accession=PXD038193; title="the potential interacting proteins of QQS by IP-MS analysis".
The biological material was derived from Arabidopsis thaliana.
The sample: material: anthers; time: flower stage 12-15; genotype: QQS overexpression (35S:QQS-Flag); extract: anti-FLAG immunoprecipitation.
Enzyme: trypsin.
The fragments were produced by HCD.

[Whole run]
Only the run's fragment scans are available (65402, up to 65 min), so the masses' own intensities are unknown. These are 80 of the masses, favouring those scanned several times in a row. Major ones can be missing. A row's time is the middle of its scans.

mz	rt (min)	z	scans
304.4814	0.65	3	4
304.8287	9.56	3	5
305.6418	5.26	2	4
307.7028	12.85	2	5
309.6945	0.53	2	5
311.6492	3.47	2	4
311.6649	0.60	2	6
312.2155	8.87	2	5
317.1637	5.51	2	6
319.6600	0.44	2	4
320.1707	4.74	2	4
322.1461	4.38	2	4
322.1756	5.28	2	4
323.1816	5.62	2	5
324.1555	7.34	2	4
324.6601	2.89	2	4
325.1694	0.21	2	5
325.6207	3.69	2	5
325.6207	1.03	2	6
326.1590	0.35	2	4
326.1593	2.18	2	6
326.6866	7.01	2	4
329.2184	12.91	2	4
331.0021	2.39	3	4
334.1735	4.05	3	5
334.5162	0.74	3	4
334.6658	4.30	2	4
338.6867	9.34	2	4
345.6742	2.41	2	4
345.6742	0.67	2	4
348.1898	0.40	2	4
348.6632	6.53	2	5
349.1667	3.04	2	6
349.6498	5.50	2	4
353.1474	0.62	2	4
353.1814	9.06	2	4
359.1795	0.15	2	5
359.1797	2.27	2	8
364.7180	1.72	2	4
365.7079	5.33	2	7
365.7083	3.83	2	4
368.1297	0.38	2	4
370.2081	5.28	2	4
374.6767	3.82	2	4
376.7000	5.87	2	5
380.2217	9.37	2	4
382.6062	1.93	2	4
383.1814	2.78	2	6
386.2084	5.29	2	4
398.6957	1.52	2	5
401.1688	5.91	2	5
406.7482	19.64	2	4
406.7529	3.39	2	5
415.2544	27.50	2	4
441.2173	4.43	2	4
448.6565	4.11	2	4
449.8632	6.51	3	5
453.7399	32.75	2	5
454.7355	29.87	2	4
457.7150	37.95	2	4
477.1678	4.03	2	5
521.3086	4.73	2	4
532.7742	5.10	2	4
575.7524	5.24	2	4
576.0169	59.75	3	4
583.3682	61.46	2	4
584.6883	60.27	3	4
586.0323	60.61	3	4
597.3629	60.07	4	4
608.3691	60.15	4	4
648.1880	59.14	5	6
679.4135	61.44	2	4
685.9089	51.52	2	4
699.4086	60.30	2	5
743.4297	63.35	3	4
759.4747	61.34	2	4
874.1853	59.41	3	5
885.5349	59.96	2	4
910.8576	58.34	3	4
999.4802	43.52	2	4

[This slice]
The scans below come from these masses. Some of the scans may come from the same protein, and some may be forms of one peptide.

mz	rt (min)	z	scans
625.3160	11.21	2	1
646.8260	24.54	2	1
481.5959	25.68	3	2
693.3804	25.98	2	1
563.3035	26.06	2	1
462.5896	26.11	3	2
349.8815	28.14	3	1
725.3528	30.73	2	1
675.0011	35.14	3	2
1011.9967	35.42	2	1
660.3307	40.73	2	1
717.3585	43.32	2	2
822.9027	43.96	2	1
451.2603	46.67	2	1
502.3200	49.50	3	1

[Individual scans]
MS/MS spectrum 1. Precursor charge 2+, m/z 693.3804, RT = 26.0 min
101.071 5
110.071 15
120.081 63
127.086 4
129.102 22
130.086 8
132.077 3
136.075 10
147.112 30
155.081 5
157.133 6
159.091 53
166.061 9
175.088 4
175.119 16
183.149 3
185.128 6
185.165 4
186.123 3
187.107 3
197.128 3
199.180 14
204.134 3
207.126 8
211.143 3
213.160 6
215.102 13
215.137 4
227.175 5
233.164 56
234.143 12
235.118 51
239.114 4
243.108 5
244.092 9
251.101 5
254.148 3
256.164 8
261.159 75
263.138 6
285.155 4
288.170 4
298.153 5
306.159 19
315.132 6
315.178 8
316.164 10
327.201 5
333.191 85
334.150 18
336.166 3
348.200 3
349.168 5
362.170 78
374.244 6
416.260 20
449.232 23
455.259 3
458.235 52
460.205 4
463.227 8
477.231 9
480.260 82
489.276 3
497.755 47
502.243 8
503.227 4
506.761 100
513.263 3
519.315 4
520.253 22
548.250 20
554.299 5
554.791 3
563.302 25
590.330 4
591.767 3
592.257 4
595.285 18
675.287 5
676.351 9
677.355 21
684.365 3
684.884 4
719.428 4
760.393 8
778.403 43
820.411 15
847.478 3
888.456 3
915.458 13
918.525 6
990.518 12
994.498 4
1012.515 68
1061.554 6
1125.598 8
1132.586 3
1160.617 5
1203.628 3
Assignments: y1 (175.119) | y5 (489.276) | y6 (590.330) | y7 (677.355) | y8 (778.403) | y9 (915.458) | y9^2 (458.235) | y10 (1012.515) | y10^2 (506.761) | y11 (1125.598) | y11^2 (563.302) | b2 (261.159) | b3 (374.244) | y8-H2O (760.393) | y9-H2O^2 (449.232) | y10-H2O (994.498) | y10-H2O^2 (497.755) | y11-H2O^2 (554.299) | y11-NH3^2 (554.791) | a2 (233.164) | internal LP-CO (183.149) | internal IL-CO (199.180) | internal PH-CO (207.126) | internal LP (211.143) | internal IL (227.175) | internal PH (235.118) | internal HT (239.114) | internal PHT (336.166) | internal LPH (348.200) | Imm-H (110.071) | Imm-F (120.081)
ID: FILPHTSTSGVAR (confidence 99%)

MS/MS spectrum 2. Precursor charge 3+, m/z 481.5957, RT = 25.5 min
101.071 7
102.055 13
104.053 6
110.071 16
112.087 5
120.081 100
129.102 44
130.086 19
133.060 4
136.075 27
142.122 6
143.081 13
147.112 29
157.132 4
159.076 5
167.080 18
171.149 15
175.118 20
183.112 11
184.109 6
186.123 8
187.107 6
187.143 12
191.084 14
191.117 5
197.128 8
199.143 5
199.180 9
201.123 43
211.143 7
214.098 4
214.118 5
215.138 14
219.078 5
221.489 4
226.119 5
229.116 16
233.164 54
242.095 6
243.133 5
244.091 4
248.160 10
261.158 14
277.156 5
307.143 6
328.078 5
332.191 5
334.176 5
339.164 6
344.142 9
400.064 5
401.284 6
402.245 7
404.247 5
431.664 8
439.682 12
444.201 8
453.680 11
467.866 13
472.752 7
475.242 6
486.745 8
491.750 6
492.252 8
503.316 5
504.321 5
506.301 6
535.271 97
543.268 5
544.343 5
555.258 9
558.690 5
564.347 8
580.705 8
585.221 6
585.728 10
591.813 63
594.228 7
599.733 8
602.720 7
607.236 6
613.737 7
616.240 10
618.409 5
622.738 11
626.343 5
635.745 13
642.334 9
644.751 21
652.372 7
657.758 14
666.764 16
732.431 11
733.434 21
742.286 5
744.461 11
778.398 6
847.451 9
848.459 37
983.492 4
Against scan 1, the neutral mass is about 57.02 Da heavier. Recurring here: scan 1's b2, y1 and y8. Shifted by that mass, divided by the ion's charge: that scan's y9^2 to 486.745, y10^2 to 535.271, y11^2 to 591.813.
Assignments: y1 (175.118) | y4 (402.245) | y8 (778.398) | y9^2 (486.745) | y10^2 (535.271) | y11^2 (591.813) | b2 (261.158) | a2 (233.164) | Imm-H (110.071) | Imm-R-NH3 (112.087) | Imm-F (120.081)
ID: FILPH[Carbamidomethyl]TSTSGVAR (confidence 90%)

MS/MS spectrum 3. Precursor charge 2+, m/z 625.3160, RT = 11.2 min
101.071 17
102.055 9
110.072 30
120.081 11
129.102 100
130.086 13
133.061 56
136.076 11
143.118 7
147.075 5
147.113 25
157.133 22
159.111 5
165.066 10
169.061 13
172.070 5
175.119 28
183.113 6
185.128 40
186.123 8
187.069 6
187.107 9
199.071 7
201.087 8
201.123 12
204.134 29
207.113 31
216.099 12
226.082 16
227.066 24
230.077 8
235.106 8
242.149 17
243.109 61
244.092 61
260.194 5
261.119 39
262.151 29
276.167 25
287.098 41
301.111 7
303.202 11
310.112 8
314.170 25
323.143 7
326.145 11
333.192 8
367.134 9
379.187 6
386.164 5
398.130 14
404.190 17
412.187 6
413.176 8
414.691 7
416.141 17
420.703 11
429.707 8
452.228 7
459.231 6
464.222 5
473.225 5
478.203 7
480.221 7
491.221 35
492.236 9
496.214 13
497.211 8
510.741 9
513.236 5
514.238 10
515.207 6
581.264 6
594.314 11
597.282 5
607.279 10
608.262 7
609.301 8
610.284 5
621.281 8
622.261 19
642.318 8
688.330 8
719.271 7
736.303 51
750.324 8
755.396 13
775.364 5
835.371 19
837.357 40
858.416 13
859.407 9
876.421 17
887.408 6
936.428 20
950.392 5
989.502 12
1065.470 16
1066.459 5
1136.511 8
Assignments: y1 (133.061) | y2 (261.119) | y8 (887.408) | b2 (235.106) | b6 (688.330) | b7 (775.364) | b8 (876.421) | b9 (989.502) | y2-H2O (243.109) | y2-NH3 (244.092) | b7-H2O^2 (379.187) | b8-H2O (858.416) | b8-NH3 (859.407) | b8-H2O^2 (429.707) | a2 (207.113) | Imm-Q (101.071) | Imm-F (120.081)
ID: SFKPNNSTIQN (confidence 99%)

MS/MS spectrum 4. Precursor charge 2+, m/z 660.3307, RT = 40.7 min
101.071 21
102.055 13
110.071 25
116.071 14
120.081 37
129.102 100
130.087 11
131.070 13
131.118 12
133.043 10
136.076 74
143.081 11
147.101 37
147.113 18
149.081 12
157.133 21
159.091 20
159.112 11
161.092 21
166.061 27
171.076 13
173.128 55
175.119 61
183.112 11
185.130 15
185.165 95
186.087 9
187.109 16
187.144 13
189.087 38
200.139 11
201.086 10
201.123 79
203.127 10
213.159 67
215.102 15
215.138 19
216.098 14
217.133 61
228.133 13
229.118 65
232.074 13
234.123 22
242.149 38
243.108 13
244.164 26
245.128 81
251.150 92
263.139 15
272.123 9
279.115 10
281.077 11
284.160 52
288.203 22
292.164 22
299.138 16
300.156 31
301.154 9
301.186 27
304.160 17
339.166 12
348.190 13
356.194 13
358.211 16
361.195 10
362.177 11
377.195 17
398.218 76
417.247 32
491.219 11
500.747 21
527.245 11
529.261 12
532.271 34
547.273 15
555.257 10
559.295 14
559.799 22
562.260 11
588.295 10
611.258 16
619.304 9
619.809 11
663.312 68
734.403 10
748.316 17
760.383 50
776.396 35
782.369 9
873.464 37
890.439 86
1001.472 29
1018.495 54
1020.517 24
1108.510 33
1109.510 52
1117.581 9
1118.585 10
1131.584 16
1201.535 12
Assignments: y1 (175.119) | y2 (304.160) | y3 (417.247) | y4 (532.271) | y5 (663.312) | y6 (776.396) | y7 (890.439) | y8 (1018.495) | y9 (1131.584) | b2 (189.087) | y8-NH3 (1001.472) | y8-H2O^2 (500.747) | b2-H2O (171.076) | b3-H2O (284.160) | b5-NH3 (527.245) | a2 (161.092) | internal IQN (356.194) | Imm-Q (101.071) | Imm-E (102.055)
ID: STIQNLMDIER (confidence 90%)

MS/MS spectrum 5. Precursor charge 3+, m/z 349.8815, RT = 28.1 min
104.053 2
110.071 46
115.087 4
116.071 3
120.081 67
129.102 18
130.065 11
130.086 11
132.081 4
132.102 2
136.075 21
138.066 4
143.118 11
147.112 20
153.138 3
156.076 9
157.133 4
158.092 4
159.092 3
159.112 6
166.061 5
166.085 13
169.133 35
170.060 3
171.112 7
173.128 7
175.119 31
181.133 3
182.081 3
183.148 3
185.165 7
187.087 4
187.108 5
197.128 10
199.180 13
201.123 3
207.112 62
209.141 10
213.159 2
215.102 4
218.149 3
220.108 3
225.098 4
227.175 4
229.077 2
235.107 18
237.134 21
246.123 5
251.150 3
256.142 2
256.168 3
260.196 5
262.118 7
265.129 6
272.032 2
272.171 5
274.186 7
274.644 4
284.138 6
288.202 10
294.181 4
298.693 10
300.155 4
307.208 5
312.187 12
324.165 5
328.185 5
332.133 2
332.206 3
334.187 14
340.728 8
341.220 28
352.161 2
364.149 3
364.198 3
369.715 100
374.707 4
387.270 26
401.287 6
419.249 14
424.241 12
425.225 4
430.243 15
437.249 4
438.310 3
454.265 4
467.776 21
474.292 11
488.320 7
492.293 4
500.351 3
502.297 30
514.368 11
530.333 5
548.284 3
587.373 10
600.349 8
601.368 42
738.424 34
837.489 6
Assignments: y1 (175.119) | y2 (274.186) | y3 (387.270) | y4 (502.297) | y5 (601.368) | y6 (738.424) | y6^2 (369.715) | y7 (837.489) | y7^2 (419.249) | y8^2 (467.776) | y8^3 (312.187) | y1-NH3 (158.092) | a2 (183.148) | internal VDL (328.185) | internal PVH (334.187) | internal HVD (352.161) | internal PVHVD (548.284) | Imm-H (110.071)
ID: IPVHVDLVR (confidence 99%)

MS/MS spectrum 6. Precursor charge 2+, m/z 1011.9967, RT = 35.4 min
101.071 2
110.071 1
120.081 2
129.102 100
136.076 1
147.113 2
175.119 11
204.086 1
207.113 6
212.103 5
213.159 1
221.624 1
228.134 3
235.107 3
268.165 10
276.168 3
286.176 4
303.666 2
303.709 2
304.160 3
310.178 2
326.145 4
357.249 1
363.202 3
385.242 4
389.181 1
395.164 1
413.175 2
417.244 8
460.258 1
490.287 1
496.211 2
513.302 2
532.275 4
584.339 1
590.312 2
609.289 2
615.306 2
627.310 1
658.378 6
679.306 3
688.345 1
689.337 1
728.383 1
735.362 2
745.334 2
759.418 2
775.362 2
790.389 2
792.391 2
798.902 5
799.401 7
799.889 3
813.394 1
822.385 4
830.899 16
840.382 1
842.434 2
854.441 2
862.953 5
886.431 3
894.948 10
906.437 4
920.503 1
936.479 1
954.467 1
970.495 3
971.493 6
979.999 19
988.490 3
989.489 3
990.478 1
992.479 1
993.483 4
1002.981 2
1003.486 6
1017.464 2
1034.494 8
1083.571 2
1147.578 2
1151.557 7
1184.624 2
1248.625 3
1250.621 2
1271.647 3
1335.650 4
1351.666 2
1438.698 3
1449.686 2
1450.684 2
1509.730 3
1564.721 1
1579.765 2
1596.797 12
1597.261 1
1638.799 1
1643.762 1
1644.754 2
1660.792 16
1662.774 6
Relative to scan 4, this peptide measures about 703.33 Da heavier. The peaks in common include that scan's y1, y2, y3 and y4.
Assignments: y1 (175.119) | y2 (304.160) | y3 (417.244) | y4 (532.275) | y5 (679.306) | y6 (792.391) | y7 (906.437) | y8 (1034.494) | y9 (1147.578) | y10 (1248.625) | y11 (1335.650) | y12 (1449.686) | y14 (1660.792) | y14^2 (830.899) | y15^2 (894.948) | b2 (235.107) | b3 (363.202) | b4 (460.258) | b6 (688.345) | b7 (775.362) | b9 (989.489) | y5-CH4SO (615.306) | y7-CH4SO (842.434) | y8-CH4SO (970.495) | y8-NH3 (1017.464) | y9-CH4SO (1083.571) | y10-CH4SO (1184.624) | y14-CH4SO (1596.797) | y14-NH3 (1643.762) | y14-CH4SO^2 (798.902) | y14-NH3^2 (822.385) | y15-CH4SO^2 (862.953) | y15-NH3^2 (886.431) | b9-H2O (971.493) | a2 (207.113) | prec-CH4SO^2 (979.999) | prec-H2O^2 (1002.981) | prec-NH3^2 (1003.486) | internal PNN (326.145) | internal PNNS (413.175) | internal PNNSTI (627.310) | Imm-Q (101.071) | Imm-F (120.081) | y14-CH4SO^2 M+1 (799.401) | y12 M+1 (1450.684) | y14-NH3 M+1 (1644.754)
ID: SFKPNNSTIQNLM[Oxidation]DIER (confidence 99%)

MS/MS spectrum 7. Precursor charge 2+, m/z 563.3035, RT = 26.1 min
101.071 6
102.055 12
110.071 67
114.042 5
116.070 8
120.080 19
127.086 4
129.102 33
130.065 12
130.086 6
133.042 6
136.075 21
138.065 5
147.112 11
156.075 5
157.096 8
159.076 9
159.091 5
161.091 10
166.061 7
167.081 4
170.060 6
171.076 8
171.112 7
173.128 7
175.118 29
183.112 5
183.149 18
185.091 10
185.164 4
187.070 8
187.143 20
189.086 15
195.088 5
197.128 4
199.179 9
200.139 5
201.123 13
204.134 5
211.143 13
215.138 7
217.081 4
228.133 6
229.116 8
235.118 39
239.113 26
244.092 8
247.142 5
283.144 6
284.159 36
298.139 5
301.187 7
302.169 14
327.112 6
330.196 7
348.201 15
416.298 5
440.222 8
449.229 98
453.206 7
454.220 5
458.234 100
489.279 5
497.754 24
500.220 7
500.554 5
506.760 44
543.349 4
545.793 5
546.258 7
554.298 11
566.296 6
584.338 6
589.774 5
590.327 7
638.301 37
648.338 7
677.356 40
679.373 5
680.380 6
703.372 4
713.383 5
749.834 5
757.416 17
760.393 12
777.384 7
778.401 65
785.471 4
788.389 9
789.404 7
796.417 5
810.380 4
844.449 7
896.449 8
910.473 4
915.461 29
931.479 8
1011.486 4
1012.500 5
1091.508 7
Relative to scan 1, this peptide measures about 260.15 Da lighter. Shared peaks include scan 1's y1, y5, y6, y7, y8, y9, y9^2 and y10^2.
Assignments: y1 (175.118) | y5 (489.279) | y6 (590.327) | y7 (677.356) | y8 (778.401) | y9 (915.461) | y9^2 (458.234) | y10^2 (506.760) | b2 (211.143) | b3 (348.201) | y8-H2O (760.393) | y9-H2O^2 (449.229) | y10-H2O^2 (497.754) | a2 (183.149) | prec-H2O^2 (554.298) | internal GV-CO (129.102) | internal GV (157.096) | internal TS-CO (161.091) | internal TS-H2O (171.076) | internal VA (171.112) | internal TS (189.086) | internal GVA (228.133) | internal PH (235.118) | internal HT (239.113) | Imm-H (110.071)
ID: LPHTSTSGVAR (confidence 99%)

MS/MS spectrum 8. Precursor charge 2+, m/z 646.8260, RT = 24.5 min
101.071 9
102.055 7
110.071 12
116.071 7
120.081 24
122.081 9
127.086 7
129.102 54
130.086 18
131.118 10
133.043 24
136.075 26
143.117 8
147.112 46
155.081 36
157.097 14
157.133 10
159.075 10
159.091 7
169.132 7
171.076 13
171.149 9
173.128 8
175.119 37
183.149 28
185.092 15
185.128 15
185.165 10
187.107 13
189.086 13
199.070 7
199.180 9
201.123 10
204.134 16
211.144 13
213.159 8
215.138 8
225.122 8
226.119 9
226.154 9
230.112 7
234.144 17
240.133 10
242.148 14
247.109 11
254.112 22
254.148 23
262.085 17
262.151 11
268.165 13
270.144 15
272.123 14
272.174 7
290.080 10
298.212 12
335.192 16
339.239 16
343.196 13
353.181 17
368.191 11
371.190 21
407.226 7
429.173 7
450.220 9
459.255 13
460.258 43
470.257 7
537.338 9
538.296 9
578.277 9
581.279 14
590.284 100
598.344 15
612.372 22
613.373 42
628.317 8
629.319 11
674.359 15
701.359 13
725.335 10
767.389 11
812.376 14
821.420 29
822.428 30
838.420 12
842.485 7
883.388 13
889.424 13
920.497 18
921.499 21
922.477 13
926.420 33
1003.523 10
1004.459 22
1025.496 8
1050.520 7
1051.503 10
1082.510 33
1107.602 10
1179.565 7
Assignments: y1 (147.112) | y2 (234.144) | y3 (335.192) | y4 (450.220) | y5 (578.277) | y7 (812.376) | y8 (926.420) | y9 (1025.496) | y10 (1082.510) | y11 (1179.565) | y11^2 (590.284) | b2 (211.144) | b3 (268.165) | y1-H2O (129.102) | y1-NH3 (130.086) | y11-H2O^2 (581.279) | a2 (183.149) | internal PGV (254.148) | internal PGVN (368.191) | Imm-Q (101.071) | Imm-F (120.081)
ID: LPGVNSFQDTSK (confidence 99%)

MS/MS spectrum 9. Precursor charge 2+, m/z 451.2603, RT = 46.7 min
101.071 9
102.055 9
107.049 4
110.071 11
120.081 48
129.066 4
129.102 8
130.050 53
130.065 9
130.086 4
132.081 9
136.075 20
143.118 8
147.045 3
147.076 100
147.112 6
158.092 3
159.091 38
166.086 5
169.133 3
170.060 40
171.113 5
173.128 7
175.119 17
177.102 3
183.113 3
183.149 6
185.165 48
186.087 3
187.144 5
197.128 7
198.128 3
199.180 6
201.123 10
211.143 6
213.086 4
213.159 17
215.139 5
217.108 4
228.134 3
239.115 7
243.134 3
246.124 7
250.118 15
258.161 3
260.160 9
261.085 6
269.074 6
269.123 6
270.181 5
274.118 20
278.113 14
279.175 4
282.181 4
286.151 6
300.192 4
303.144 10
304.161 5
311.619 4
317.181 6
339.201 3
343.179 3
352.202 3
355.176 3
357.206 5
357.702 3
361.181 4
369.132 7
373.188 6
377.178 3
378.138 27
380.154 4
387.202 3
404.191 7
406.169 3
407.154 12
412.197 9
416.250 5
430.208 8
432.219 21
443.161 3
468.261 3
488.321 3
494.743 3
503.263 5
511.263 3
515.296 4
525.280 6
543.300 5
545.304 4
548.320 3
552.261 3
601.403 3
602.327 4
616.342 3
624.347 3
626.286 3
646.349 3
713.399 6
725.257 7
Assignments: y1 (147.076) | y2 (260.160) | y3 (317.181) | y4 (416.250) | y5 (602.327) | b2 (213.159) | b3 (300.192) | y1-H2O (129.066) | y1-NH3 (130.050) | y2-NH3 (243.134) | b3-H2O (282.181) | b4-H2O (468.261) | b6-H2O (624.347) | a2 (185.165) | internal VGL (270.181) | internal WVG (343.179) | internal SWV-H2O (355.176) | internal SWV (373.188) | internal ISW (387.202) | internal SWVG (430.208) | Imm-Q (101.071) | Imm-W (159.091)
ID: VISWVGLQ (confidence 99%)

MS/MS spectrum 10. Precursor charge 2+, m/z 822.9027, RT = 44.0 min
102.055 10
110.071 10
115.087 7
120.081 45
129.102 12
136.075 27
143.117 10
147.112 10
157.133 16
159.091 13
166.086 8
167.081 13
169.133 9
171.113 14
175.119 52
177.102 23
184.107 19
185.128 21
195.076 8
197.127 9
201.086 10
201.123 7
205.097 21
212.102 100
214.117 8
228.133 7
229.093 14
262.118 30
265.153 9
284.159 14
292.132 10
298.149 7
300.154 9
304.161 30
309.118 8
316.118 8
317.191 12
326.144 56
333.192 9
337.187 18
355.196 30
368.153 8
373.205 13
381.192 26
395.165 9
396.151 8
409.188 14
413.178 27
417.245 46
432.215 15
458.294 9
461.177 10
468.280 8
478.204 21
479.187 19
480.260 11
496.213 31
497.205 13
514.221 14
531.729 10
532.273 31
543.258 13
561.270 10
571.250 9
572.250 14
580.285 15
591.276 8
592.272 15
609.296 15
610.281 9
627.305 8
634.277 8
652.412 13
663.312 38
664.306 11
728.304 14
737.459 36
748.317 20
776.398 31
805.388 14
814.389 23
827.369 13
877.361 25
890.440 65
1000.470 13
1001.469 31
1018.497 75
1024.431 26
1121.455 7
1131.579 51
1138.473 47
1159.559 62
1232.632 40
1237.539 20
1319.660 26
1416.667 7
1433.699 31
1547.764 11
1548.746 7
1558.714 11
Against scan 4, the neutral mass is about 325.14 Da heavier. The peaks in common include that scan's y2, y3, y4, y5, y6, y7, y8 and y9. Shifted by that mass: that scan's b2 to 514.221 (b5 here).
Assignments: y1 (175.119) | y2 (304.161) | y3 (417.245) | y4 (532.273) | y5 (663.312) | y6 (776.398) | y7 (890.440) | y8 (1018.497) | y9 (1131.579) | y10 (1232.632) | y11 (1319.660) | y12 (1433.699) | b2 (212.102) | b3 (326.144) | b4 (413.178) | b5 (514.221) | b6 (627.305) | y8-NH3 (1001.469) | y12-NH3 (1416.667) | b2-NH3 (195.076) | b3-NH3 (309.118) | b4-H2O (395.165) | b4-NH3 (396.151) | b5-H2O (496.213) | b5-NH3 (497.205) | b6-H2O (609.296) | b6-NH3 (610.281) | a2 (184.107) | a3 (298.149) | prec-NH3^2 (814.389) | internal NL (228.133) | internal NN (229.093) | Imm-E (102.055)
ID: PNNSTIQNLMDIER (confidence 99%)

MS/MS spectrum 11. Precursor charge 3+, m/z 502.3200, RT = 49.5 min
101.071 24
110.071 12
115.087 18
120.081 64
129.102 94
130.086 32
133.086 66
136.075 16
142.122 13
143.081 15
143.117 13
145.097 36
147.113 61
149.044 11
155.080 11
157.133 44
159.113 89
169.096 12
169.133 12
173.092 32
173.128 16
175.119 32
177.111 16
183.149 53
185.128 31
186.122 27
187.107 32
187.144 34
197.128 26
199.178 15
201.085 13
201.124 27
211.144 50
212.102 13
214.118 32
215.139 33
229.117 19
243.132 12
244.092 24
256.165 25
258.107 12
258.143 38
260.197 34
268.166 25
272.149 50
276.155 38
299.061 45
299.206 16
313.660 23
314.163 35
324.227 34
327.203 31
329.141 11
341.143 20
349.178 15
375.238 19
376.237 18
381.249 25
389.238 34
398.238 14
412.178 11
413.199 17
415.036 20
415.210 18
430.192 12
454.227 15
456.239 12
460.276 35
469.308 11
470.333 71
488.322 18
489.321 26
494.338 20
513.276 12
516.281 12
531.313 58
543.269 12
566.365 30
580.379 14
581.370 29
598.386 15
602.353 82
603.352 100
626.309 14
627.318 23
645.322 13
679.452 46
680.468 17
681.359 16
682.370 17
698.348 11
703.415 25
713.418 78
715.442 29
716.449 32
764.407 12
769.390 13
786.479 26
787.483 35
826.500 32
Assignments: y1 (147.113) | y2 (260.197) | y3^2 (187.144) | y4 (470.333) | y5 (598.386) | y6 (713.418) | y7 (826.500) | b2 (186.122) | b6 (566.365) | b7 (679.452) | y1-H2O (129.102) | y1-NH3 (130.086) | y5-NH3 (581.370) | b2-NH3 (169.096) | b3-H2O^2 (133.086) | internal PIL (324.227) | internal DQP (341.143) | internal PILG (381.249) | internal IDQP (454.227) | Imm-Q (101.071)
ID: GKPILGLIDQPILK (confidence 99%)
Likely also present: LTAEQTAALAAALEK (3+), giving b2 (215.139) | y2 (276.155) | y3 (389.238) | y4 (460.276) | y5 (531.313) | y6 (602.353)

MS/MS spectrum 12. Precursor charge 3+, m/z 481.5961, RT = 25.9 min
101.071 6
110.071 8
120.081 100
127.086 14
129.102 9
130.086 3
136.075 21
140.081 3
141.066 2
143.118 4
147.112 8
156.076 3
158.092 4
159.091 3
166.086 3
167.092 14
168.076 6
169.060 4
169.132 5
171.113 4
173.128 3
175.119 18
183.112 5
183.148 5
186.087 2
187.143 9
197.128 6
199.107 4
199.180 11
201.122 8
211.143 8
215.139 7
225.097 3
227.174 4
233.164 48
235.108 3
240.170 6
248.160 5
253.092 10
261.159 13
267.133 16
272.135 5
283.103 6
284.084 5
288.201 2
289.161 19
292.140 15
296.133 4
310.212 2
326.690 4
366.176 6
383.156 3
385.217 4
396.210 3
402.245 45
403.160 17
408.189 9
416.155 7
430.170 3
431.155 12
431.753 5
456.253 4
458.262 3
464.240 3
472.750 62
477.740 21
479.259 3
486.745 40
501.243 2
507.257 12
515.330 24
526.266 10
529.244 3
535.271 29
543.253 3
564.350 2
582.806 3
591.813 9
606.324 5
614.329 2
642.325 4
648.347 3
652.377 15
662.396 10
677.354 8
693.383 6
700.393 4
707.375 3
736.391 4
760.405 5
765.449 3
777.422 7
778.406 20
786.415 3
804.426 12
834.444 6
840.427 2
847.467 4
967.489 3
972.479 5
The same precursor as scan 2 and at about the same time. Shared peaks include that scan's b2, y1, y4, y8, y9^2, y10^2 and y11^2.
Assignments: y1 (175.119) | y4 (402.245) | y7 (677.354) | y8 (778.406) | y9 (972.479) | y9^2 (486.745) | y10^2 (535.271) | y11^2 (591.813) | b2 (261.159) | y1-NH3 (158.092) | y4-NH3 (385.217) | y9-H2O^2 (477.740) | y10-H2O^2 (526.266) | y11-H2O^2 (582.806) | a2 (233.164) | internal VA-CO (143.118) | internal VA (171.113) | internal LP-CO (183.148) | internal IL-CO (199.180) | internal LP (211.143) | internal IL (227.174) | internal PH[Carbamidomethyl] (292.140) | internal H[Carbamidomethyl]T (296.133) | Imm-H (110.071) | Imm-F (120.081)
ID: FILPH[Carbamidomethyl]TSTSGVAR (confidence 90%)

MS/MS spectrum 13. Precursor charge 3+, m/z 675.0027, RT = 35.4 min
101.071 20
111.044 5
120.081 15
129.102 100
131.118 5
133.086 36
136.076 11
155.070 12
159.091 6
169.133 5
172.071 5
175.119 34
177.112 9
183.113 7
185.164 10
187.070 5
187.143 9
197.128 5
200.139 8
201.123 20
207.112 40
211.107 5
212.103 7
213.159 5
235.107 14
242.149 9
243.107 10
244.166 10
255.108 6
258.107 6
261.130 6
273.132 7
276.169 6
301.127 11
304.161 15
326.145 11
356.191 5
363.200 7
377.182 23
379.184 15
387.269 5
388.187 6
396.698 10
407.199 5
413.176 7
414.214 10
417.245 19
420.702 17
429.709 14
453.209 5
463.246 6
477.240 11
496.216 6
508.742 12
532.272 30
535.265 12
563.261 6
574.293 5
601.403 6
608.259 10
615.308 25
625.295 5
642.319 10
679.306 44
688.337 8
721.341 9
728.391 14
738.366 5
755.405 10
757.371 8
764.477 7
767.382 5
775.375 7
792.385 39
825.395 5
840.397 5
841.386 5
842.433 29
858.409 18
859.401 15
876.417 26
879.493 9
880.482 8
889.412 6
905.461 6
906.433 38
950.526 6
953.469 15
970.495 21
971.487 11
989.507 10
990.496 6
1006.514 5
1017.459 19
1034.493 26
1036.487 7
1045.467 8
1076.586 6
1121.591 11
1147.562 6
Same neutral mass as scan 6, in a different charge state and at about the same time. Shared peaks include that scan's y2, y3, y4, y5, y6, y7, y8 and y9.
Assignments: y1 (175.119) | y2 (304.161) | y3 (417.245) | y4 (532.272) | y5 (679.306) | y6 (792.385) | y6^2 (396.698) | y7 (906.433) | y8 (1034.493) | y9 (1147.562) | b2 (235.107) | b3 (363.200) | b5 (574.293) | b6 (688.337) | b7 (775.375) | b7^2 (388.187) | b8 (876.417) | b9 (989.507) | y5-CH4SO (615.308) | y6-CH4SO (728.391) | y7-CH4SO (842.433) | y7-NH3 (889.412) | y8-CH4SO (970.495) | y8-NH3 (1017.459) | y8-H2O^2 (508.742) | b7-H2O (757.371) | b7-H2O^2 (379.184) | b8-H2O (858.409) | b8-NH3 (859.401) | b8-H2O^2 (429.709) | b9-H2O (971.487) | a2 (207.112) | internal PN (212.103) | internal IQ (242.149) | internal QN (243.107) | internal FK (276.169) | internal PNN (326.145) | internal IQN (356.191) | internal PNNS (413.176) | Imm-Q (101.071) | Imm-F (120.081)
ID: SFKPNNSTIQNLM[Oxidation]DIER (confidence 99%)
Likely also present: EVGNADYTIVLR (2+), giving y3 (387.269) | y5 (601.403) | y7 (879.493) | y8 (950.526) | y10 (1121.591)

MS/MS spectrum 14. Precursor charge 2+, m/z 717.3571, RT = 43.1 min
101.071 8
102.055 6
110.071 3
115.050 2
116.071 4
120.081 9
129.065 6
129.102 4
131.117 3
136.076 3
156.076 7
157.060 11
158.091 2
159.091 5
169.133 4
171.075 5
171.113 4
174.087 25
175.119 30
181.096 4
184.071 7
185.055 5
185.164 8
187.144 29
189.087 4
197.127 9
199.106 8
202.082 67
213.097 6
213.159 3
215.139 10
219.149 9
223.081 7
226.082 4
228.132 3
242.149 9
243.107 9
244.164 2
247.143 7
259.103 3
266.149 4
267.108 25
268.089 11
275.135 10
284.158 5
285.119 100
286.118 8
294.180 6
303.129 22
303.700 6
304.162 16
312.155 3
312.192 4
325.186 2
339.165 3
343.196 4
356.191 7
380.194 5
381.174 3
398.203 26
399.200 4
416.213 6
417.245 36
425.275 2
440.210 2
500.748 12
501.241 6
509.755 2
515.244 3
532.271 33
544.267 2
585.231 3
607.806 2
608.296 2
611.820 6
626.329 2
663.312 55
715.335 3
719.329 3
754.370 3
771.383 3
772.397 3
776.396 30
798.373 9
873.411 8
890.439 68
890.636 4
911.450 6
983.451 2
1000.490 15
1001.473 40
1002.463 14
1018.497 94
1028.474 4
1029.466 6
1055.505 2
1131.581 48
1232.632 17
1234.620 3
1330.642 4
Against scan 4, the neutral mass is about 114.05 Da heavier. Recurring here: that scan's y2, y3, y4, y5, y6, y7, y8 and y9.
Assignments: y1 (175.119) | y2 (304.162) | y3 (417.245) | y4 (532.271) | y5 (663.312) | y6 (776.396) | y7 (890.439) | y8 (1018.497) | y8^2 (509.755) | y9 (1131.581) | y10 (1232.632) | b2 (202.082) | b3 (303.129) | b4 (416.213) | b5 (544.267) | y1-NH3 (158.091) | y4-NH3 (515.244) | y7-NH3 (873.411) | y8-H2O (1000.490) | y8-NH3 (1001.473) | y8-H2O^2 (500.748) | y8-NH3^2 (501.241) | y10-H2O^2 (607.806) | b2-H2O (184.071) | b2-NH3 (185.055) | b3-H2O (285.119) | b4-H2O (398.203) | b7-NH3 (754.370) | a2 (174.087) | a3 (275.135) | internal ST-H2O (171.075) | internal TI-CO (187.144) | internal ST (189.087) | internal TI-H2O (197.127) | internal TI (215.139) | internal NL (228.132) | internal IQ (242.149) | internal QN (243.107) | internal TIQ-H2O (325.186) | internal TIQ (343.196) | internal IQN (356.191) | Imm-Q (101.071) | Imm-E (102.055)
ID: NSTIQNLMDIER (confidence 99%)

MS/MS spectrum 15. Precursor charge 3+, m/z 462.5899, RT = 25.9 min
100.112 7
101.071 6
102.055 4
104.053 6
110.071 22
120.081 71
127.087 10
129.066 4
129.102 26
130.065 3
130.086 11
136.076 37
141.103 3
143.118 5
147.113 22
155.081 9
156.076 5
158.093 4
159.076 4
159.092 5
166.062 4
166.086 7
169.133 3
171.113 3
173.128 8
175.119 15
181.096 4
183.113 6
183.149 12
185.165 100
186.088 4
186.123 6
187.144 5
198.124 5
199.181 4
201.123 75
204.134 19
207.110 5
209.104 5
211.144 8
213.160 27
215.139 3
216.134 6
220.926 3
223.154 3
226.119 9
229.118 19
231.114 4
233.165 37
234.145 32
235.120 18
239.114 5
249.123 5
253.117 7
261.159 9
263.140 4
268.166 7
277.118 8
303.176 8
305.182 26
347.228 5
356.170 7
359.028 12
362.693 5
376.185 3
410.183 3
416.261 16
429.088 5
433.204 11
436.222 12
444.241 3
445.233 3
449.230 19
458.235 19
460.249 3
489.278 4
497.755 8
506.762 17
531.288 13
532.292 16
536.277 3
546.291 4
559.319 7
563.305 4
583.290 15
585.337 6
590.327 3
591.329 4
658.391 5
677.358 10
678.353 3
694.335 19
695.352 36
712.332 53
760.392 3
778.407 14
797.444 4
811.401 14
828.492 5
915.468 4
Same neutral mass as scan 1, in a different charge state and at about the same time. Shared peaks include that scan's y5, y6, y7, y8, y9, y9^2, y10^2 and y11^2.
Assignments: y1 (175.119) | y5 (489.278) | y6 (590.327) | y7 (677.358) | y8 (778.407) | y9 (915.468) | y9^2 (458.235) | y10^2 (506.762) | y11^2 (563.305) | b2 (261.159) | y1-NH3 (158.093) | y8-H2O (760.392) | y9-H2O^2 (449.230) | y10-H2O^2 (497.755) | a2 (233.165) | Imm-H (110.071) | Imm-F (120.081)
ID: FILPHTSTSGVAR (confidence 99%)

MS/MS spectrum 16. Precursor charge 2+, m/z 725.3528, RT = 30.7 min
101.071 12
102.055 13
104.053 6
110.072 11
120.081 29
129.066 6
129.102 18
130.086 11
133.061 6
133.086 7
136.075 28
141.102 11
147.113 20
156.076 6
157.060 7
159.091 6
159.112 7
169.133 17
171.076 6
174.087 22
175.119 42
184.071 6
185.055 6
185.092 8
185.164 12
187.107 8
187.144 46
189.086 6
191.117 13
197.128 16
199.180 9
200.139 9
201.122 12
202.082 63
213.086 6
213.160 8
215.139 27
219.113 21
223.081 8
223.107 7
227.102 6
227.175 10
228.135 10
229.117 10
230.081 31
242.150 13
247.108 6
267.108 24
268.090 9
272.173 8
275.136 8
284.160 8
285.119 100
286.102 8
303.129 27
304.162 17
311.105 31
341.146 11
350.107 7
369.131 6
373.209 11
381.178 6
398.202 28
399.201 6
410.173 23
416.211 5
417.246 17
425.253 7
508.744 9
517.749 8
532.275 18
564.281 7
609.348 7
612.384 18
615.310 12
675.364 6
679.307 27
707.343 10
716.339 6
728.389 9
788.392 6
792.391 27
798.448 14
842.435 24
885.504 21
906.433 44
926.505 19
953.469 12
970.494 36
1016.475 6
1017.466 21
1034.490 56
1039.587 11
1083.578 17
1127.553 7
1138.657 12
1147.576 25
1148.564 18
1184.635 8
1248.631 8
Against scan 14, this peptide measures about 15.99 Da heavier. Shared peaks include scan 14's b2, b3, b4, y1, y2, y3 and y4. Shifted by that mass, divided by the ion's charge: scan 14's y5 to 679.307, y6 to 792.391, y7 to 906.433, y8 to 1034.490, y8^2 to 517.749.
Assignments: y1 (175.119) | y2 (304.162) | y3 (417.246) | y4 (532.275) | y5 (679.307) | y6 (792.391) | y7 (906.433) | y8 (1034.490) | y8^2 (517.749) | y9 (1147.576) | y10 (1248.631) | b2 (202.082) | b3 (303.129) | b4 (416.211) | y5-CH4SO (615.310) | y6-CH4SO (728.389) | y7-CH4SO (842.435) | y8-CH4SO (970.494) | y8-H2O (1016.475) | y8-NH3 (1017.466) | y8-H2O^2 (508.744) | y9-CH4SO (1083.578) | b2-H2O (184.071) | b2-NH3 (185.055) | b3-H2O (285.119) | b3-NH3 (286.102) | b4-H2O (398.202) | a2 (174.087) | a3 (275.136) | Imm-Q (101.071) | Imm-E (102.055) | Imm-M (104.053)
ID: NSTIQNLM[Oxidation]DIER (confidence 99%)

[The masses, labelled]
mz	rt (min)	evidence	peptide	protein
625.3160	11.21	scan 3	SFKPNNSTIQN	QQS
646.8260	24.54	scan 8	LPGVNSFQDTSK	ACX4
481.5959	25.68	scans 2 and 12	FILPH[Carbamidomethyl]TSTSGVAR	QQS
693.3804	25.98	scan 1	FILPHTSTSGVAR	QQS
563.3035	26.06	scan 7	LPHTSTSGVAR	QQS
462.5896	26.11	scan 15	FILPHTSTSGVAR	QQS
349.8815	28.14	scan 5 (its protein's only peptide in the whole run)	IPVHVDLVR	PUX5 (rests on one peptide)
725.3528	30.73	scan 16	NSTIQNLM[Oxidation]DIER	QQS
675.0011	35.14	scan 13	SFKPNNSTIQNLM[Oxidation]DIER	QQS
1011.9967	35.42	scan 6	SFKPNNSTIQNLM[Oxidation]DIER	QQS
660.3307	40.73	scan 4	STIQNLMDIER	QQS
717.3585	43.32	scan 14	NSTIQNLMDIER	QQS
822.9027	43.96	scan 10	PNNSTIQNLMDIER	QQS
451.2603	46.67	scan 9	VISWVGLQ	QQS
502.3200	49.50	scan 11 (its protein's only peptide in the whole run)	GKPILGLIDQPILK	HISN7 (rests on one peptide)

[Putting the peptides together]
- Scans 1, 2, 3, 4, 6, 7, 9, 10, 12, 13, 14, 15 and 16: 8 peptides of Protein QUA-QUINE STARCH (QQS, Q3E7K4). These scans cover residues 14-43 and 48-55 of its 59 residues.